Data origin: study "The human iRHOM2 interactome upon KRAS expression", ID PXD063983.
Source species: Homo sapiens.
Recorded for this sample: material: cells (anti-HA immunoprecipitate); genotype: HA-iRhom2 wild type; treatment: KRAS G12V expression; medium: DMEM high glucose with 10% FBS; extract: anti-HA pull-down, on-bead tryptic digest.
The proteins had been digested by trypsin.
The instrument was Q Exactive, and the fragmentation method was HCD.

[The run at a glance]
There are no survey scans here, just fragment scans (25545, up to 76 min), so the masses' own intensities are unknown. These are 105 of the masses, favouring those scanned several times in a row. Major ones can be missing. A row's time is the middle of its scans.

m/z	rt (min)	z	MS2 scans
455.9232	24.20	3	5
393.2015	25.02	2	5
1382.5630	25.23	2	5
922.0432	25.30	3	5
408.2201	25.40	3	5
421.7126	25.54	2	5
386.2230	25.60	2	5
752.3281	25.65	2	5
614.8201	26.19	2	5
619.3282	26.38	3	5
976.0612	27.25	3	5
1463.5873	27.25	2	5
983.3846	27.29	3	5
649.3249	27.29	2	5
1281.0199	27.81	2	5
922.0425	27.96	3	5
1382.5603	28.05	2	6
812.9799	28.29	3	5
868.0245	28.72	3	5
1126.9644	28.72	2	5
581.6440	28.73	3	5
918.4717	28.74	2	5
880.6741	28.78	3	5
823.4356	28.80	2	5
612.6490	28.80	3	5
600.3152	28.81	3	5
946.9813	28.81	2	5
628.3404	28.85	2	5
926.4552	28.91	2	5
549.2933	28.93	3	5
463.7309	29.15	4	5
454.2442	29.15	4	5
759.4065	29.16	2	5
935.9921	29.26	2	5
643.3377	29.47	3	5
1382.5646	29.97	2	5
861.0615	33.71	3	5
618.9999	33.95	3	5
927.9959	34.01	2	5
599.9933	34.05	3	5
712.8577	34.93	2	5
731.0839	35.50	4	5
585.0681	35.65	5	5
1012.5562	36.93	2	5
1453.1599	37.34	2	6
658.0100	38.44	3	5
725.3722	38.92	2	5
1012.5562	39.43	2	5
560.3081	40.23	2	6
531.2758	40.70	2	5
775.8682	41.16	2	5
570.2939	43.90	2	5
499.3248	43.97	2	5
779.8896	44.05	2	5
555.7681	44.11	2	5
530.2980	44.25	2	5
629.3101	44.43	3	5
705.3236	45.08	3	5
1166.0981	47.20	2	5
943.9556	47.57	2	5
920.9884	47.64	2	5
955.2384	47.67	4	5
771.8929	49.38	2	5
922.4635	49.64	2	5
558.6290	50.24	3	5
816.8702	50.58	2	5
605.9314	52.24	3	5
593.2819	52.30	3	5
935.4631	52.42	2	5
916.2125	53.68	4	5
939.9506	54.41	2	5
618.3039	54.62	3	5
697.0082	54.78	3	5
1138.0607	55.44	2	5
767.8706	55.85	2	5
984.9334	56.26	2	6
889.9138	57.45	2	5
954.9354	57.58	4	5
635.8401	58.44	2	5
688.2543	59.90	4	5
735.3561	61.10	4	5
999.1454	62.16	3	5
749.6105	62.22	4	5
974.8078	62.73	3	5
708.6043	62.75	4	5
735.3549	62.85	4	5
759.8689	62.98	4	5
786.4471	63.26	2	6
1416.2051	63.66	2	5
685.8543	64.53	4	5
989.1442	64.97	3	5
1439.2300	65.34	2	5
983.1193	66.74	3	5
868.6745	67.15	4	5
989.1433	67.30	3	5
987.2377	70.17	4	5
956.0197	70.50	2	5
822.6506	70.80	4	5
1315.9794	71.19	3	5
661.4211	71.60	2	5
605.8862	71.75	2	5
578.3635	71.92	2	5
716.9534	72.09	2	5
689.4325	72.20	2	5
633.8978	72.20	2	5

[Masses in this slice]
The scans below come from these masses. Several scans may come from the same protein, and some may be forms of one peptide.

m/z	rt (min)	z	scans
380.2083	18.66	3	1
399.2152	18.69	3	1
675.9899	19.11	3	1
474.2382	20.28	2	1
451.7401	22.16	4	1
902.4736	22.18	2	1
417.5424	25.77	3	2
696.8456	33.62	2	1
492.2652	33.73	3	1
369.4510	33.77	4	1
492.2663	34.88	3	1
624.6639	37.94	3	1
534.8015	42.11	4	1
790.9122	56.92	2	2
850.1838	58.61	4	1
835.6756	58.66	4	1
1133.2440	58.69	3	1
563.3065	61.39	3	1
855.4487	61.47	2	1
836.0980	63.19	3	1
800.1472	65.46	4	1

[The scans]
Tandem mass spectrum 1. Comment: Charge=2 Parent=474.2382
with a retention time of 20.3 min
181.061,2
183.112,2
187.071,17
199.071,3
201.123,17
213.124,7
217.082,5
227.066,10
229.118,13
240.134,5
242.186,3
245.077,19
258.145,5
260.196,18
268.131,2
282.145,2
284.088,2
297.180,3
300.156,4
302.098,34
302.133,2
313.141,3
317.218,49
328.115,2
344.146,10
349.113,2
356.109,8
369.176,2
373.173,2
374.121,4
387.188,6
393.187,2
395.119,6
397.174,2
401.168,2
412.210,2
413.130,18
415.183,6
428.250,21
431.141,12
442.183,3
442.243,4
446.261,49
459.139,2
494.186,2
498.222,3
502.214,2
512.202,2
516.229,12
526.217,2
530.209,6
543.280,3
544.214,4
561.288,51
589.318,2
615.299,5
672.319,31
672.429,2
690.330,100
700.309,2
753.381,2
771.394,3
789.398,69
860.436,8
Ranking:
- SAVEDEGLK (high)
Source protein: Heat shock 70 kDa protein 1A (HSPA1A, P0DMV8)
Assigned peaks:
ion	m/z
internal-EG	187.071
internal-VE-CO	201.123
internal-ED-CO	217.082
internal-ED-H2O	227.066
internal-VE	229.118
b3-H2O	240.134
y2-H2O	242.186
internal-ED	245.077
b3	258.145
y2	260.196
internal-AVE-H2O	282.145
internal-DEG-H2O	284.088
internal-AVE	300.156
internal-DEG	302.098
y3	317.218
internal-VED	344.146
internal-EDE-H2O	356.109
b4-H2O	369.176
internal-EDE	374.121
b4	387.188
internal-AVED	415.183
y4-H2O	428.250
internal-EDEG	431.141
y4	446.261
b5	502.214
y5-H2O	543.280
y5	561.288
y6-H2O	672.319
y6	690.330
y7-H2O	771.394
y7	789.398
y8	860.436

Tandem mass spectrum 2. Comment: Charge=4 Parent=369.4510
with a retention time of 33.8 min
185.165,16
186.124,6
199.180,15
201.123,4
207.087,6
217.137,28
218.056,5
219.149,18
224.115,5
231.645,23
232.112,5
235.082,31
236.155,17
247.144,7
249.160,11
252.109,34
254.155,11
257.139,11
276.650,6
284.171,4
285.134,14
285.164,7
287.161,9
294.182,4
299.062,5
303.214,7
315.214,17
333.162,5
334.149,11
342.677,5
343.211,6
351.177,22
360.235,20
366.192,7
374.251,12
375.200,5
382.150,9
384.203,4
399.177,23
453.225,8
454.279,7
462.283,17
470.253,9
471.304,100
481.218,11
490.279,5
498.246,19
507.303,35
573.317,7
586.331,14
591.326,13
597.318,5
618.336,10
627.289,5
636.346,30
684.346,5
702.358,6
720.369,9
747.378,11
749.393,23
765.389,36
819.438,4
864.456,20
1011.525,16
Ranking:
- LVNHFVEEFK[Carbamidomethyl]R (medium)
Source protein: Heat shock 70 kDa protein 1A (HSPA1A, P0DMV8), if the peptide is right
Assigned peaks:
ion	m/z
a2	185.165
y3 2+	254.155
y2-NH3	343.211
internal-VNH	351.177
y2	360.235
internal-HFV	384.203
internal-NHF	399.177
y3-NH3	490.279
internal-VNHF	498.246
y3	507.303
y4-H2O	618.336
y4	636.346
y5-H2O	747.378
y5	765.389
y6	864.456
y7	1011.525

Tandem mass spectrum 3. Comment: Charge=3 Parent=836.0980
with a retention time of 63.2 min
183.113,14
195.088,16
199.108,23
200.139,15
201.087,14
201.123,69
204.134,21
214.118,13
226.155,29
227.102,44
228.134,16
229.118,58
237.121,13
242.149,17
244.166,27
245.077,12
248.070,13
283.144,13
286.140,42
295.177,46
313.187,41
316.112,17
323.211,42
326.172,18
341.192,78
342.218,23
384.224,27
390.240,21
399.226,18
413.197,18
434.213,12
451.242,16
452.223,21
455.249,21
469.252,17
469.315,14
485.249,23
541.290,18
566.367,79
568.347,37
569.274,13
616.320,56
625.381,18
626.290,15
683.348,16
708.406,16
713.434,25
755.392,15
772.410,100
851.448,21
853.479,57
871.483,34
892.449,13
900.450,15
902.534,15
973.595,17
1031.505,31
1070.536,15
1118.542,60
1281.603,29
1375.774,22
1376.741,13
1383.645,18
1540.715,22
Ranking:
- [Acetyl]-AKAAAIGIDLGTTYSC[Carbamidomethyl]VGVFQHGK (high)
Source protein: Heat shock 70 kDa protein 1A (HSPA1A, P0DMV8)
Assigned peaks:
ion	m/z
internal-HG	195.088
internal-KA	200.139
internal-ID-CO	201.123
y2	204.134
internal-AAA	214.118
b5 2+	228.134
internal-ID	229.118
b2	242.149
internal-SC[Carbamidomethyl]	248.070
internal-GID	286.140
b3-H2O	295.177
b3	313.187
y3	341.192
b4	384.224
internal-IGID	399.226
internal-FQH	413.197
y4-H2O	451.242
y4-NH3	452.223
y4	469.252
b6	568.347
y5	616.320
y7	772.410
b9	853.479
y8	871.483
y9	1031.505
y10	1118.542
y11	1281.603
y14	1540.715

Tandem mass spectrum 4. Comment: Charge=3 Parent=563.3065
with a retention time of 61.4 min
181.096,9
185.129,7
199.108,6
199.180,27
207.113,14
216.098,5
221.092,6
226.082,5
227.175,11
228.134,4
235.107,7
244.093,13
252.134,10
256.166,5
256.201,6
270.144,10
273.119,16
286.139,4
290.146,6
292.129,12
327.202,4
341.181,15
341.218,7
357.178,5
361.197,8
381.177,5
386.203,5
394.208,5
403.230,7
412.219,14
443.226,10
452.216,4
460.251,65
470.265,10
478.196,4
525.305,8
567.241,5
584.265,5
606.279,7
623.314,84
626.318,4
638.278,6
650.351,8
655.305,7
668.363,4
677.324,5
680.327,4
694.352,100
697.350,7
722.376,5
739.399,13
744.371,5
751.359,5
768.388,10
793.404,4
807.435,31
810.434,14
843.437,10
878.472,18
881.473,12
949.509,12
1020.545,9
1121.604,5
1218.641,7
Ranking:
- IINEPTAAAIAYGLDR (high)
Source protein: Heat shock 70 kDa protein 1A (HSPA1A, P0DMV8) (or a close relative)
Assigned peaks:
ion	m/z
internal-PT-H2O	181.096
internal-AI	185.129
internal-PT	199.108
a2	199.180
internal-AY-CO	207.113
internal-NE-CO	216.098
internal-YG	221.092
internal-NE-H2O	226.082
b2	227.175
internal-IN	228.134
internal-AY	235.107
internal-NE	244.093
internal-PTA-H2O	252.134
internal-AAI	256.166
internal-PTA	270.144
y2-NH3	273.119
internal-GLD	286.139
y2	290.146
internal-AYG	292.129
internal-AAAI	327.202
internal-PTAA	341.181
b3	341.218
internal-INE	357.178
y3-NH3	386.203
y3	403.230
internal-PTAAA	412.219
y4-NH3	443.226
y4	460.251
b4	470.265
internal-PTAAAI	525.305
y5	623.314
b6-H2O	650.351
b6	668.363
y6-NH3	677.324
y6	694.352
b7-NH3	722.376
b7	739.399
b8-NH3	793.404
y7	807.435
b8	810.434
y8	878.472
b9	881.473
y9	949.509
y10	1020.545
y11	1121.604
y12	1218.641

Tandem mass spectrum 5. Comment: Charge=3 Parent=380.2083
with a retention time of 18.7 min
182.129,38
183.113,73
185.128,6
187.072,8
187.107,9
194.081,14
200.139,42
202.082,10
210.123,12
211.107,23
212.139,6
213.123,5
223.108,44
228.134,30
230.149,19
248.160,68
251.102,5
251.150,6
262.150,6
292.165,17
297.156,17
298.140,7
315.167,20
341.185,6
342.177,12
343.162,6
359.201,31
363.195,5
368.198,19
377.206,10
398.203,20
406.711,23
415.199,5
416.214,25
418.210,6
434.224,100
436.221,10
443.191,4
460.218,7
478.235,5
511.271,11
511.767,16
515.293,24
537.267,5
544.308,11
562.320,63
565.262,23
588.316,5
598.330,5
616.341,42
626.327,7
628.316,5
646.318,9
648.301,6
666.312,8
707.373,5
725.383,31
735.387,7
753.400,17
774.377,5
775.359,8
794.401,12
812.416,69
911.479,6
Ranking:
- VQVSYKGETK (high)
Source protein: Heat shock 70 kDa protein 1A (HSPA1A, P0DMV8)
Assigned peaks:
ion	m/z
internal-GE	187.072
internal-VS	187.107
a2	200.139
b2-H2O	210.123
b2-NH3	211.107
internal-SY-CO	223.108
b2	228.134
y2-H2O	230.149
y2	248.160
internal-SY	251.102
internal-YK	292.165
internal-QVS-H2O	297.156
internal-QVS	315.167
y6 2+	363.195
y3	377.206
y7 2+	406.711
y4-H2O	416.214
y4	434.224
internal-SYKG	436.221
y9-H2O 2+	511.271
y5-H2O	544.308
y5	562.320
y6-H2O	707.373
y6	725.383
y7-H2O	794.401
y7	812.416
y8	911.479

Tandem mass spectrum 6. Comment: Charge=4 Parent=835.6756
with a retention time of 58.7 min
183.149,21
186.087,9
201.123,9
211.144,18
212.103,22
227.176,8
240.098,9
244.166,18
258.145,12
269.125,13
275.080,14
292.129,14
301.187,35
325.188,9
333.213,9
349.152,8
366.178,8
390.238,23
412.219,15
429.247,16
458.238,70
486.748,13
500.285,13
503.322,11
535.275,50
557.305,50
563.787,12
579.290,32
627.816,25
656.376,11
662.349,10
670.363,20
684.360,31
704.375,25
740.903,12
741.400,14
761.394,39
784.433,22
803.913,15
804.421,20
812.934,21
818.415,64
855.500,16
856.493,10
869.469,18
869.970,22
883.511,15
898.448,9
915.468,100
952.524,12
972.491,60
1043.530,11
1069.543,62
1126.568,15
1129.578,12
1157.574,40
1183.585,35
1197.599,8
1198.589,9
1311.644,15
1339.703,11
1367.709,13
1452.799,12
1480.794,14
Ranking:
- RKELEQVC[Carbamidomethyl]NPIISGLYQGAGGPGPGGFGAQGPK (high)
Source protein: Heat shock 70 kDa protein 1A (HSPA1A, P0DMV8)
Assigned peaks:
ion	m/z
internal-PI-CO	183.149
internal-QG	186.087
internal-IS	201.123
internal-PI	211.144
internal-NP	212.103
internal-II	227.176
y2	244.166
internal-KE	258.145
internal-GGPG	269.125
internal-C[Carbamidomethyl]N	275.080
internal-YQ	292.129
y3	301.187
internal-NPI	325.188
internal-YQG	349.152
internal-PGPGG	366.178
y4-NH3	412.219
y4	429.247
y10 2+	458.238
y11 2+	486.748
y5	500.285
y12 2+	535.275
y6	557.305
y13 2+	563.787
b9 2+	579.290
b10 2+	627.816
b5	656.376
b11 2+	684.360
y7	704.375
b12 2+	740.903
b12 2+ isotope	741.400
y8	761.394
b6	784.433
b14-NH3 2+	804.421
b14 2+	812.934
y9	818.415
b15 2+	869.469
b15 2+ isotope	869.970
y10-NH3	898.448
y10	915.468
y11	972.491
b8	1043.530
y12	1069.543
y13	1126.568
a9	1129.578
b9	1157.574
y14	1183.585
y16	1311.644
b11	1367.709
a12	1452.799
b12	1480.794

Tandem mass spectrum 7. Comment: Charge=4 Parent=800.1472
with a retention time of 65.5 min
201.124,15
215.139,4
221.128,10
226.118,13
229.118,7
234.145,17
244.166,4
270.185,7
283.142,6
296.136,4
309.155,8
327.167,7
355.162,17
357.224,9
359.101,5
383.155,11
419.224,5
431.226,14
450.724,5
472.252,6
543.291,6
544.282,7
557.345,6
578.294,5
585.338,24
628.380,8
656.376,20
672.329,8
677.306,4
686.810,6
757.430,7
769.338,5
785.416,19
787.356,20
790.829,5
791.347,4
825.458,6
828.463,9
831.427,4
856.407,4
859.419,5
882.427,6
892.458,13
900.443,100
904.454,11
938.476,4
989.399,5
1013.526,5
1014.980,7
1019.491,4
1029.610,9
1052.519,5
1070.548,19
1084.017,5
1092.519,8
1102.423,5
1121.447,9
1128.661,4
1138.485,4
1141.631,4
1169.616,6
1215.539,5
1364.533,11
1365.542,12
Ranking: unknown

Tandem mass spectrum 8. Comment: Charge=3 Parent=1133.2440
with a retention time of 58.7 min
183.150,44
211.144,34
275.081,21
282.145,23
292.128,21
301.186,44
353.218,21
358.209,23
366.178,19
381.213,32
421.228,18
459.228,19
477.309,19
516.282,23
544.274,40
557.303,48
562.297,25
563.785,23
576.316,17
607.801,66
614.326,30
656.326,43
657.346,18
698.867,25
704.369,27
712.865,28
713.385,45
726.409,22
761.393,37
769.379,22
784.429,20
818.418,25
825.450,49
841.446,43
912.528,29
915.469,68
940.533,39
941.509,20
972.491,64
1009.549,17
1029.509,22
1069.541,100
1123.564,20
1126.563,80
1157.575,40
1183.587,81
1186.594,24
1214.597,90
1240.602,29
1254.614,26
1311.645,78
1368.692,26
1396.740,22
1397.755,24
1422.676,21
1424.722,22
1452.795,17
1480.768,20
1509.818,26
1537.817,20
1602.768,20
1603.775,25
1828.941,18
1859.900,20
Ranking: unknown

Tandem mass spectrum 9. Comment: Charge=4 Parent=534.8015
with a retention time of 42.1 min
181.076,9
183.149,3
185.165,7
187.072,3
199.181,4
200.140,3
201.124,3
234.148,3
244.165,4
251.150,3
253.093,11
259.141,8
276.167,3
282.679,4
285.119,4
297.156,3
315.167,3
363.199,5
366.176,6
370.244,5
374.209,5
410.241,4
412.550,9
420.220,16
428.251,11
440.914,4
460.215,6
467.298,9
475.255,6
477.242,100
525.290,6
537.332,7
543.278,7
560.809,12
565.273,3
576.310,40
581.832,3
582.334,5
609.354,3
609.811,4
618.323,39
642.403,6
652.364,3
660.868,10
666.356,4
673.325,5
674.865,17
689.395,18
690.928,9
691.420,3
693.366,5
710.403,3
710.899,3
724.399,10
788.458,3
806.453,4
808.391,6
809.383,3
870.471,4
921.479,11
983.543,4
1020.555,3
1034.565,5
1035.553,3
Ranking:
- DAKLDKAQIHDLVLVGGSTR (high)
Source protein: Heat shock 70 kDa protein 1A (HSPA1A, P0DMV8)
Assigned peaks:
ion	m/z
b2	187.072
internal-AK	200.140
internal-IH	251.150
internal-HD	253.093
y2-NH3	259.141
y2	276.167
b3-H2O	297.156
b3	315.167
y3	363.199
internal-IHD	366.176
b10 3+	374.209
b4-H2O	410.241
b11 3+	412.550
y4	420.220
b4	428.251
y5-NH3	460.215
y5	477.242
b5	543.278
b10 2+	560.809
y6	576.310
b11-NH3 2+	609.811
b11 2+	618.323
b12-NH3 2+	666.356
b12 2+	674.865
y7	689.395
b13 2+	724.399
y8	788.458
b8	870.471
b9	983.543

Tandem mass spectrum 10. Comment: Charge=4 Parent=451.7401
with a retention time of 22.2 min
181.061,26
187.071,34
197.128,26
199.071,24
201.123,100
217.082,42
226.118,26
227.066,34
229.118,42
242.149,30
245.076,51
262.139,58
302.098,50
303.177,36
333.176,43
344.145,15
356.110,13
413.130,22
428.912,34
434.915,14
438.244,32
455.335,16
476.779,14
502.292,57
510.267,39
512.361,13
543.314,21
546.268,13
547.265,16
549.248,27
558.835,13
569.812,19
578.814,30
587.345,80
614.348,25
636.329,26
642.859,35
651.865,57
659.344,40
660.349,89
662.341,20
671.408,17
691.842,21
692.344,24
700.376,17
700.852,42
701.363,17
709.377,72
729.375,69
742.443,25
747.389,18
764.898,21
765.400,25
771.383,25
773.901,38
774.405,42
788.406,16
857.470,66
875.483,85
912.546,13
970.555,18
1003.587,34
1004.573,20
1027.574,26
Ranking:
- SAVEDEGLKGK[Dimethyl]ISEADK (low)
- SAVEDEGLKGK[Dimethyl]LSEADK (low)
Mass alone cannot separate the I and L versions.
Source protein: Heat shock 70 kDa protein 1A (HSPA1A, P0DMV8)
Assigned peaks (top candidate):
ion	m/z
y2	262.139
internal-DEG	302.098
y3	333.176
internal-VED	344.145
y12 3+	434.915
y8 2+	438.244
internal-LKGK[Dimethyl]	455.335
y9 2+	502.292
y5	549.248
y10 2+	558.835
y11 2+	587.345
y12-H2O 2+	642.859
y12 2+	651.865
y6	662.341
y13-H2O 2+	700.376
y13 2+	709.377
y14-H2O 2+	764.898
y14-H2O 2+ isotope	765.400
y14 2+	773.901
y14 2+ isotope	774.405
y8-H2O	857.470
y8	875.483

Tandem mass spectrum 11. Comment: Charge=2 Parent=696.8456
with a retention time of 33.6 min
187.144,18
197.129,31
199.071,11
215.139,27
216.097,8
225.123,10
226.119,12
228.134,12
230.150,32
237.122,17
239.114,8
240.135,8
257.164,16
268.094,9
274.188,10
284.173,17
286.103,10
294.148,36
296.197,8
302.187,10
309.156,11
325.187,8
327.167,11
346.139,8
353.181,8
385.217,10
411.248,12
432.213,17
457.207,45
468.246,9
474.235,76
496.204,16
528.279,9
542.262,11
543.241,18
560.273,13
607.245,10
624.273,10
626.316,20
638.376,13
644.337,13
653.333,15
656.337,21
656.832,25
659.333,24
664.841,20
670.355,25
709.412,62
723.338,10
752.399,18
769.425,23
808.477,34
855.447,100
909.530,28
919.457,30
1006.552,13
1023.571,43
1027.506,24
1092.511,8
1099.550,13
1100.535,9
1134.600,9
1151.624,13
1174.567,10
Ranking:
- [Delta:H(2)C(2)]-KFGDPVVQSDM[Oxidation]K (medium)
Source protein: Heat shock 70 kDa protein 1A (HSPA1A, P0DMV8), if the peptide is right
Assigned peaks:
ion	m/z
y2-CH4SO	230.150
a2	274.188
b2-H2O	284.173
y2	294.148
internal-PVV	296.197
b2	302.187
b6-NH3 2+	327.167
b7 2+	385.217
y4-CH4SO	432.213
b4-NH3	457.207
b4	474.235
y4	496.204
y5-NH3	607.245
y5	624.273
internal-PVVQSD	626.316
b6-NH3	653.333
y6-CH4SO	659.333
b6	670.355
y6	723.338
b7-NH3	752.399
b7	769.425
y8	919.457
y10-CH4SO	1027.506
b10	1099.550

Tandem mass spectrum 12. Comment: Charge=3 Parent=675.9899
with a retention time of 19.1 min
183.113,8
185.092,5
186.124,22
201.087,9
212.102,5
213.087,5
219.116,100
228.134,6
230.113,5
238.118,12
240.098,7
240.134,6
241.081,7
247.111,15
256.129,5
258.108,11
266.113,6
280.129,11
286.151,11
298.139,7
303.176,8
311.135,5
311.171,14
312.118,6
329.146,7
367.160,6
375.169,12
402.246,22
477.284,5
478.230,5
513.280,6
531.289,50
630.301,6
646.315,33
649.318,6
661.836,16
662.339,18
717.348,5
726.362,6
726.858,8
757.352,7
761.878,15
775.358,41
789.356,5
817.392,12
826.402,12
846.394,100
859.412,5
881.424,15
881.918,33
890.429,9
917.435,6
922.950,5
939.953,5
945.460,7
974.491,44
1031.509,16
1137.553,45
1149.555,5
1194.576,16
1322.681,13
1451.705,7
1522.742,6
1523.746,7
Ranking:
- M[Oxidation]VQEAEKYK[Carbamidomethyl]AEDEVQR (low)
- M[Oxidation]VQEAEK[Carbamidomethyl]YKAEDEVQR (very low)
Positional isomers that this scan does not fully resolve.
Source protein: Heat shock 70 kDa protein 1A (HSPA1A, P0DMV8), if the peptide is right
Assigned peaks (top candidate):
ion	m/z
b2-CH4SO	183.113
internal-EA	201.087
a2	219.116
internal-VQ	228.134
internal-QE-CO	230.113
internal-QE-H2O	240.098
b2	247.111
internal-QE	258.108
y2-NH3	286.151
y2	303.176
internal-QEA-H2O	311.135
b3-CH4SO	311.171
internal-QEA	329.146
b3	375.169
y3	402.246
internal-KYK[Carbamidomethyl]	477.284
y4-H2O	513.280
y4	531.289
y5	646.315
y10 2+	661.836
y10 2+ isotope	662.339
y11-H2O 2+	717.348
y11 2+	726.362
y11 2+ isotope	726.858
y6-H2O	757.352
y12 2+	761.878
y6	775.358
y13-H2O 2+	817.392
y13 2+	826.402
y7	846.394
y14-H2O 2+	881.424
y14-NH3 2+	881.918
y14 2+	890.429
y15 2+	939.953
y8	1031.509
y9	1194.576
y10	1322.681
y11	1451.705
y12	1522.742
y12 isotope	1523.746

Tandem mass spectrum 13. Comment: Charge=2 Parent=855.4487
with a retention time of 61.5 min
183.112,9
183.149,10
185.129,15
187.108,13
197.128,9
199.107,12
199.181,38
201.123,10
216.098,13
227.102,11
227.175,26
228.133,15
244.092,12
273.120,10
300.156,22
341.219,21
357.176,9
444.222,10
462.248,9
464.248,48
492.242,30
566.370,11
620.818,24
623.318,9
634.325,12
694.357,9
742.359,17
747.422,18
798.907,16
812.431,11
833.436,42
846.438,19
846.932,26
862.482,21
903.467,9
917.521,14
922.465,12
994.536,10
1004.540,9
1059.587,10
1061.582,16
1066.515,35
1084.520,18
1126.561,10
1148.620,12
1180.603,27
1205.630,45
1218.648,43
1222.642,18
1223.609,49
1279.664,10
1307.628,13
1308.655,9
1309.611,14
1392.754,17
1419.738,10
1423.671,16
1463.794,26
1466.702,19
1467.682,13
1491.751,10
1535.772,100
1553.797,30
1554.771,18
Relative to scan 4, this peptide measures about 21.99 Da heavier. Recurring here: scan 4's b2, b3, y5, y6 and y12. Moved by the same mass: that scan's b4 to 492.242, b9 to 903.467.
Ranking:
- IINEPTAAAIAYGLDR with a sodium ion in place of a proton (+21.982 Da) (unlocalised) (fairly high)
Source protein: Heat shock 70 kDa protein 1A (HSPA1A, P0DMV8) (or a close relative)
Assigned peaks:
ion	m/z
a2	199.181
b2	227.175
y2-NH3	273.120
b3	341.219
a4	464.248
b4	492.242
y5	623.318
y6	694.357
y14 2+	742.359
y15 2+	798.907
precursor-H2O 2+	846.438
precursor-NH3 2+	846.932
b9	903.467
y12	1218.648
y14-NH3	1466.702
b15	1535.772

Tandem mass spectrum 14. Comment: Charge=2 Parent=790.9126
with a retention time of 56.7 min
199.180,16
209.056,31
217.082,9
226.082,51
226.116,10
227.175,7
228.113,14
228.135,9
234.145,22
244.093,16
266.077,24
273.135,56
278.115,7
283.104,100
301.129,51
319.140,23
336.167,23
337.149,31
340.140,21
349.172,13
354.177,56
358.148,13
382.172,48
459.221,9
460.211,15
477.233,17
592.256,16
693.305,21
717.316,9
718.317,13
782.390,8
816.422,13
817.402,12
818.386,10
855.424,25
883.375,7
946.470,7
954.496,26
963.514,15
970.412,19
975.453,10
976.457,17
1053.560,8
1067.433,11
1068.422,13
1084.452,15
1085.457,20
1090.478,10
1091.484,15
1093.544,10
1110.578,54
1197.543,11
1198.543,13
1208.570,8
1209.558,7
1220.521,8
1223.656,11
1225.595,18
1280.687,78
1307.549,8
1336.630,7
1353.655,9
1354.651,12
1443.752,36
Ranking:
- LLQDFFNGRDLNK with an M+1 precursor (low)
- LLQ[Deamidated]DFFNGRDLNK (very low)
Deamidation and a 13C precursor both add about 1 Da.
Source protein: Heat shock 70 kDa protein 1A (HSPA1A, P0DMV8), if the peptide is right
Assigned peaks (top candidate):
ion	m/z
a2	199.180
b2	227.175
y7	816.422
y8-NH3	946.470
y8	963.514
y9-NH3	1093.544
y9	1110.578
y10-NH3	1208.570
y10	1225.595
y11-NH3	1336.630
y11	1353.655
y11 isotope	1354.651

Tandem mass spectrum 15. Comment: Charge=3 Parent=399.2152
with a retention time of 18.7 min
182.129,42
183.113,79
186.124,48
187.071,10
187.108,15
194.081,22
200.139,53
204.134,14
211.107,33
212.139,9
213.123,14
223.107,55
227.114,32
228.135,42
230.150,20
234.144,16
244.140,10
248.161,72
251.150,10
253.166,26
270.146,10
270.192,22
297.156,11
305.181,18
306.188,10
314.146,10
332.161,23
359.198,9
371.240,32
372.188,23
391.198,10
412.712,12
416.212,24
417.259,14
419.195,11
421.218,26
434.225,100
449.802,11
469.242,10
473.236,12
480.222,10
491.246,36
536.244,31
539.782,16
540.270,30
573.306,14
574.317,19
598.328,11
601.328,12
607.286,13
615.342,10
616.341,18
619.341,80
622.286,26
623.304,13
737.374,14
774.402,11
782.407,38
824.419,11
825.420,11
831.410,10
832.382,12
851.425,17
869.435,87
Against scan 5, this peptide measures about 57.02 Da heavier. The peaks in common include scan 5's b2. Moved by the same mass: that scan's y2 to 305.181, y3 to 434.225, y4 to 491.246, y5 to 619.341, y6 to 782.407.
Ranking:
- VQVSYKGETK[Carbamidomethyl] (medium)
Source protein: Heat shock 70 kDa protein 1A (HSPA1A, P0DMV8), if the peptide is right
Assigned peaks:
ion	m/z
y1-H2O	186.124
internal-GE	187.071
y1-NH3	187.108
a2	200.139
y1	204.134
b2-NH3	211.107
b2	228.135
y2	305.181
y3-H2O	416.212
y3	434.225
y4-H2O	473.236
y4	491.246
y9-H2O 2+	539.782
y9-NH3 2+	540.270
y5-H2O	601.328
y5	619.341
y6	782.407
y7-H2O	851.425
y7	869.435

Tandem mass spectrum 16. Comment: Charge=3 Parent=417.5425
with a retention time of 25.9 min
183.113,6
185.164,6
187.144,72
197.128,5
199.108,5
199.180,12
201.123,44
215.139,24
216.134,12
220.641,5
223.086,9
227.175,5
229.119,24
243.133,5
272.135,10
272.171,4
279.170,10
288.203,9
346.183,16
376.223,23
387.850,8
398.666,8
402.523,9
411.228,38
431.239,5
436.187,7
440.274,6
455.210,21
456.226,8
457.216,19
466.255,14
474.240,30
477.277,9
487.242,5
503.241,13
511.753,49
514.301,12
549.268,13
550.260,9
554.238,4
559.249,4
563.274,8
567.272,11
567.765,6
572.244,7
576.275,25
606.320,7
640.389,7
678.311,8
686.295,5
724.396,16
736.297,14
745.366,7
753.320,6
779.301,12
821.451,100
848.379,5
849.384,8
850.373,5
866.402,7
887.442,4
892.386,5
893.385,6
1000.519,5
Ranking:
- VEIIANDQGNR plus a sodium ion in place of a proton (+21.982 Da), site not determined (medium)
- VEILANDQGNR and a sodium ion in place of a proton (+21.982 Da), position not fixed by the fragments (very low)
Mass alone cannot separate the I and L versions.
Source protein: Heat shock 70 kDa protein 1A (HSPA1A, P0DMV8) (or a close relative)
Assigned peaks (top candidate):
ion	m/z
a2	201.123
b2	229.119
y2-NH3	272.135
y3	346.183
y7 2+	398.666
y8 2+	455.210
y4-NH3	457.216
y4	474.240
y9-NH3 2+	503.241
y9 2+	511.753
y10-H2O 2+	567.272
y10-NH3 2+	567.765
y10 2+	576.275
y7-NH3	779.301
y8-NH3	892.386

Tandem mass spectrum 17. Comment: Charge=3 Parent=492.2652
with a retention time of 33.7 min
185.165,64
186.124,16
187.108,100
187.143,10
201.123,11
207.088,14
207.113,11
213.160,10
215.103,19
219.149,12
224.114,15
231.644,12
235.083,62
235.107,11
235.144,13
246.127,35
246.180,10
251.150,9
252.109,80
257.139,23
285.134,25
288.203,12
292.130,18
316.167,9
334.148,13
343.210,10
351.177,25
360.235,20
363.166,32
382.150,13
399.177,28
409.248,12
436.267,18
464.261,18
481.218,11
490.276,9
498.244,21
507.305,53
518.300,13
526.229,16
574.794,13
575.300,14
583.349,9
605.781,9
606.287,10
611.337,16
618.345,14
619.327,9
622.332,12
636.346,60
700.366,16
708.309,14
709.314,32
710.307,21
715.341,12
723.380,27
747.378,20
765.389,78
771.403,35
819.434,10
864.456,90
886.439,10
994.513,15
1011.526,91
Ranking:
- LVNHFVEEFK[Carbamidomethyl]R (medium)
Source protein: Heat shock 70 kDa protein 1A (HSPA1A, P0DMV8), if the peptide is right
Assigned peaks:
ion	m/z
a2	185.165
b2	213.160
y2-NH3	343.210
internal-VNH	351.177
y2	360.235
internal-NHF	399.177
a4	436.267
b4	464.261
y3-NH3	490.276
internal-VNHF	498.244
y3	507.305
y8 2+	574.794
y8 2+ isotope	575.300
y4	636.346
y5-H2O	747.378
y5	765.389
y6	864.456
y7	1011.526

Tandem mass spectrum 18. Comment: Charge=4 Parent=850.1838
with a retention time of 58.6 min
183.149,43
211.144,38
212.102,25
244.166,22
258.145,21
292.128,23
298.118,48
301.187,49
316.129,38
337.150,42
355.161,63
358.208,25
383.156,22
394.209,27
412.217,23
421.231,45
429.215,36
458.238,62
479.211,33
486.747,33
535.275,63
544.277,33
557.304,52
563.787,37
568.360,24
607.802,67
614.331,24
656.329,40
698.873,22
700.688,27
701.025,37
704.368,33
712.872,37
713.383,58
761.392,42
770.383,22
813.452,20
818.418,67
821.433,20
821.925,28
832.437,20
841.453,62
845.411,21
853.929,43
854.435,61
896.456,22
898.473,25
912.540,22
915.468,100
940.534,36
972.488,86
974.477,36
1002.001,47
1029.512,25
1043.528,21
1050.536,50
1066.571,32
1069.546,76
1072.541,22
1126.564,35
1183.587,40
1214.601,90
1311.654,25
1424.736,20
Ranking:
- RK[Carboxymethyl]ELEQVC[Carbamidomethyl]NPIISGLYQGAGGPGPGGFGAQGPK (very low)
Source protein: Heat shock 70 kDa protein 1A (HSPA1A, P0DMV8), if the peptide is right
Assigned peaks:
ion	m/z
internal-GGP	212.102
y2	244.166
internal-ISG	258.145
y3	301.187
y4-NH3	412.217
y10 2+	458.238
y11 2+	486.747
y12 2+	535.275
y6	557.304
y13 2+	563.787
y16 2+	656.329
y7	704.368
y8	761.392
y9	818.418
b15 2+	898.473
y10	915.468
y11	972.488
y23 2+	1043.528
y12	1069.546
b18 2+	1072.541
y13	1126.564
y14	1183.587
y16	1311.654

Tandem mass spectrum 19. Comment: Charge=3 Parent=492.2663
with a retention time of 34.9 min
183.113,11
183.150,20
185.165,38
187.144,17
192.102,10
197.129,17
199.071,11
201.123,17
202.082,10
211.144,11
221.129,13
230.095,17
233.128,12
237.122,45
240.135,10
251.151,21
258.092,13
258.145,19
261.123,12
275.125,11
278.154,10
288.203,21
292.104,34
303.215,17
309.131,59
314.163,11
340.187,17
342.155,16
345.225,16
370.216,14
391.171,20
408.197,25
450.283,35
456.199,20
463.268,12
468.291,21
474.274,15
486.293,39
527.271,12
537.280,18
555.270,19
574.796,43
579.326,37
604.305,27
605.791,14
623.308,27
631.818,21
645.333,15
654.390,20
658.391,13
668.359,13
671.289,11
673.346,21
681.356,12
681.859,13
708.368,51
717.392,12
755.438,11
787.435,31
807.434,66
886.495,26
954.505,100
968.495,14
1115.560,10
Ranking:
- LVNH[Carbamidomethyl]FVEEFKR (fairly high)
Source protein: Heat shock 70 kDa protein 1A (HSPA1A, P0DMV8)
Assigned peaks:
ion	m/z
a2	185.165
y2	303.215
internal-VNH[Carbamidomethyl]	408.197
y3	450.283
internal-NH[Carbamidomethyl]F	456.199
internal-VNH[Carbamidomethyl]F	555.270
y8 2+	574.796
y4	579.326
y9-NH3 2+	623.308
y9 2+	631.818
b5	668.359
y10 2+	681.356
y10 2+ isotope	681.859
y5	708.368
y6	807.434
y7	954.505

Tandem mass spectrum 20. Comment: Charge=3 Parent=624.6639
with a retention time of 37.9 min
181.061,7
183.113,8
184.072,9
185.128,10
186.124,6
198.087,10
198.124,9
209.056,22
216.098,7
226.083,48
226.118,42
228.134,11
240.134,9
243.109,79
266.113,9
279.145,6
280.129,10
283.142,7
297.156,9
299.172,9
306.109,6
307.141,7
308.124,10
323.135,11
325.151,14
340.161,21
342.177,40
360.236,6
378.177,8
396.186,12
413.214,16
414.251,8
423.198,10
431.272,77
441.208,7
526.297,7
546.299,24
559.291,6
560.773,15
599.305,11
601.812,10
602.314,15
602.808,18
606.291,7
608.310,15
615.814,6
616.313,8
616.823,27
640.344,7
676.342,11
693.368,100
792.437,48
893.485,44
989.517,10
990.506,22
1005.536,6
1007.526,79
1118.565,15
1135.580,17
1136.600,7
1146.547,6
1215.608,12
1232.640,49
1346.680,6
Ranking:
- NQVALNPQNTVFDAK[Carbamidomethyl]R (medium)
Source protein: Heat shock 70 kDa protein 1A (HSPA1A, P0DMV8), if the peptide is right
Assigned peaks:
ion	m/z
internal-AL	185.128
internal-NT-H2O	198.087
internal-PQ-CO	198.124
internal-NT	216.098
b2-NH3	226.083
internal-PQ	226.118
internal-QV	228.134
b2	243.109
internal-QVA	299.172
b3-NH3	325.151
internal-NPQ	340.161
b3	342.177
y2	360.236
b4-NH3	396.186
b4	413.214
y3	431.272
internal-PQNT	441.208
b5	526.297
y4	546.299
y9-H2O 2+	559.291
y10-NH3 2+	608.310
y10 2+	616.823
b6	640.344
y5-NH3	676.342
y5	693.368
y6	792.437
y7	893.485
y8-H2O	989.517
y8-NH3	990.506
y8	1007.526
y9-NH3	1118.565
y9	1135.580
y10-NH3	1215.608
y10	1232.640
y11	1346.680

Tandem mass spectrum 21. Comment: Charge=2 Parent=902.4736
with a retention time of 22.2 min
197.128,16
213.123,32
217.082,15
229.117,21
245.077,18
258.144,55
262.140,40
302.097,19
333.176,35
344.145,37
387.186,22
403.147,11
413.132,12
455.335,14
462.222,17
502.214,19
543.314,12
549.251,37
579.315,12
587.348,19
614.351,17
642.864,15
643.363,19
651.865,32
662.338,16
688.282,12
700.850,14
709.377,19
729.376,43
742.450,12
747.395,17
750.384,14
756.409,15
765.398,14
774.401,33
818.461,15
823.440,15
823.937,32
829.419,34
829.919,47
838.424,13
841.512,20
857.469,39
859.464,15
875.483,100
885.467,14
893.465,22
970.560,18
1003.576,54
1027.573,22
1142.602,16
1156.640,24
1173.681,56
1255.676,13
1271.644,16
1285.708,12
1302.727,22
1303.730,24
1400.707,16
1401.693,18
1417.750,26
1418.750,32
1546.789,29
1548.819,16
Ranking:
- SAVEDEGLKGK[Dimethyl]ISEADK (low)
- SAVEDEGLKGK[Dimethyl]LSEADK (low)
Mass alone cannot separate the I and L versions.
Source protein: Heat shock 70 kDa protein 1A (HSPA1A, P0DMV8)
Assigned peaks (top candidate):
ion	m/z
internal-SE	217.082
internal-VE	229.117
internal-ED	245.077
b3	258.144
y2	262.140
internal-DEG	302.097
y3	333.176
internal-VED	344.145
b4	387.186
internal-SEAD	403.147
internal-LKGK[Dimethyl]	455.335
y4	462.222
b5	502.214
y5	549.251
y11 2+	587.348
y12-H2O 2+	642.864
y12-H2O 2+ isotope	643.363
y12 2+	651.865
y6	662.338
b7	688.282
y13 2+	709.377
y7	818.461
y15 2+	823.440
b16 2+	829.419
b16 2+ isotope	829.919
y8-H2O	857.469
y8	875.483
precursor-H2O 2+	893.465
y9	1003.576
b11	1142.602
y11	1173.681
b12	1255.676
y12-NH3	1285.708
y12	1302.727
y12 isotope	1303.730
y13	1417.750
y13 isotope	1418.750
y14	1546.789

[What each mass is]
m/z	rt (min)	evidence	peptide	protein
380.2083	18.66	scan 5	VQVSYKGETK	HSPA1A
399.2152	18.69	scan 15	VQVSYKGETK[Carbamidomethyl] (uncertain)	HSPA1A, if the peptide is right
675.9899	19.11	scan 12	M[Oxidation]VQEAEKYK[Carbamidomethyl]AEDEVQR (only a guess)	HSPA1A, if the peptide is right
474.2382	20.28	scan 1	SAVEDEGLK	HSPA1A
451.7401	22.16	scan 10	SAVEDEGLKGK[Dimethyl]ISEADK (I or L uncertain)	HSPA1A
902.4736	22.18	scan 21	SAVEDEGLKGK[Dimethyl]ISEADK (I or L uncertain)	HSPA1A
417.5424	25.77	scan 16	VEIIANDQGNR + a sodium ion in place of a proton (+21.982 Da) (site open) (I or L uncertain)	HSPA1A (or a close relative)
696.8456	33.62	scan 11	[Delta:H(2)C(2)]-KFGDPVVQSDM[Oxidation]K (uncertain)	HSPA1A, if the peptide is right
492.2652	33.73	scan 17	LVNHFVEEFK[Carbamidomethyl]R (uncertain)	HSPA1A, if the peptide is right
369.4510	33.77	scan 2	LVNHFVEEFK[Carbamidomethyl]R (uncertain)	HSPA1A, if the peptide is right
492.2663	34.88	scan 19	LVNH[Carbamidomethyl]FVEEFKR	HSPA1A
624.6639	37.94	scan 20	NQVALNPQNTVFDAK[Carbamidomethyl]R (uncertain)	HSPA1A, if the peptide is right
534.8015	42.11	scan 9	DAKLDKAQIHDLVLVGGSTR	HSPA1A
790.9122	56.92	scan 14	LLQDFFNGRDLNK with an M+1 precursor (uncertain)	HSPA1A, if the peptide is right
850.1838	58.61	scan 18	RK[Carboxymethyl]ELEQVC[Carbamidomethyl]NPIISGLYQGAGGPGPGGFGAQGPK (only a guess)	HSPA1A, if the peptide is right
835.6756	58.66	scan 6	RKELEQVC[Carbamidomethyl]NPIISGLYQGAGGPGPGGFGAQGPK	HSPA1A
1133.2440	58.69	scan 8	unknown	-
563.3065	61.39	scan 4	IINEPTAAAIAYGLDR	HSPA1A (or a close relative)
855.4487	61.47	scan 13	IINEPTAAAIAYGLDR + a sodium ion in place of a proton (+21.982 Da) (site open)	HSPA1A (or a close relative)
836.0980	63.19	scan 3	[Acetyl]-AKAAAIGIDLGTTYSC[Carbamidomethyl]VGVFQHGK	HSPA1A
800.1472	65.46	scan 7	unknown	-

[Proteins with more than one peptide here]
- Scans 1, 3, 4, 5, 6, 9, 10, 13, 16, 19 and 21: 9 peptides of Heat shock 70 kDa protein 1A (HSPA1A, P0DMV8). These scans cover residues 2-36, 103-112, 172-187, 237-247, 323-342, 551-567 and 596-628 of its 641 residues. 2 of the peptides could also come from a close relative. Scans 2, 11, 12, 14, 15, 17, 18 and 20 may belong here too.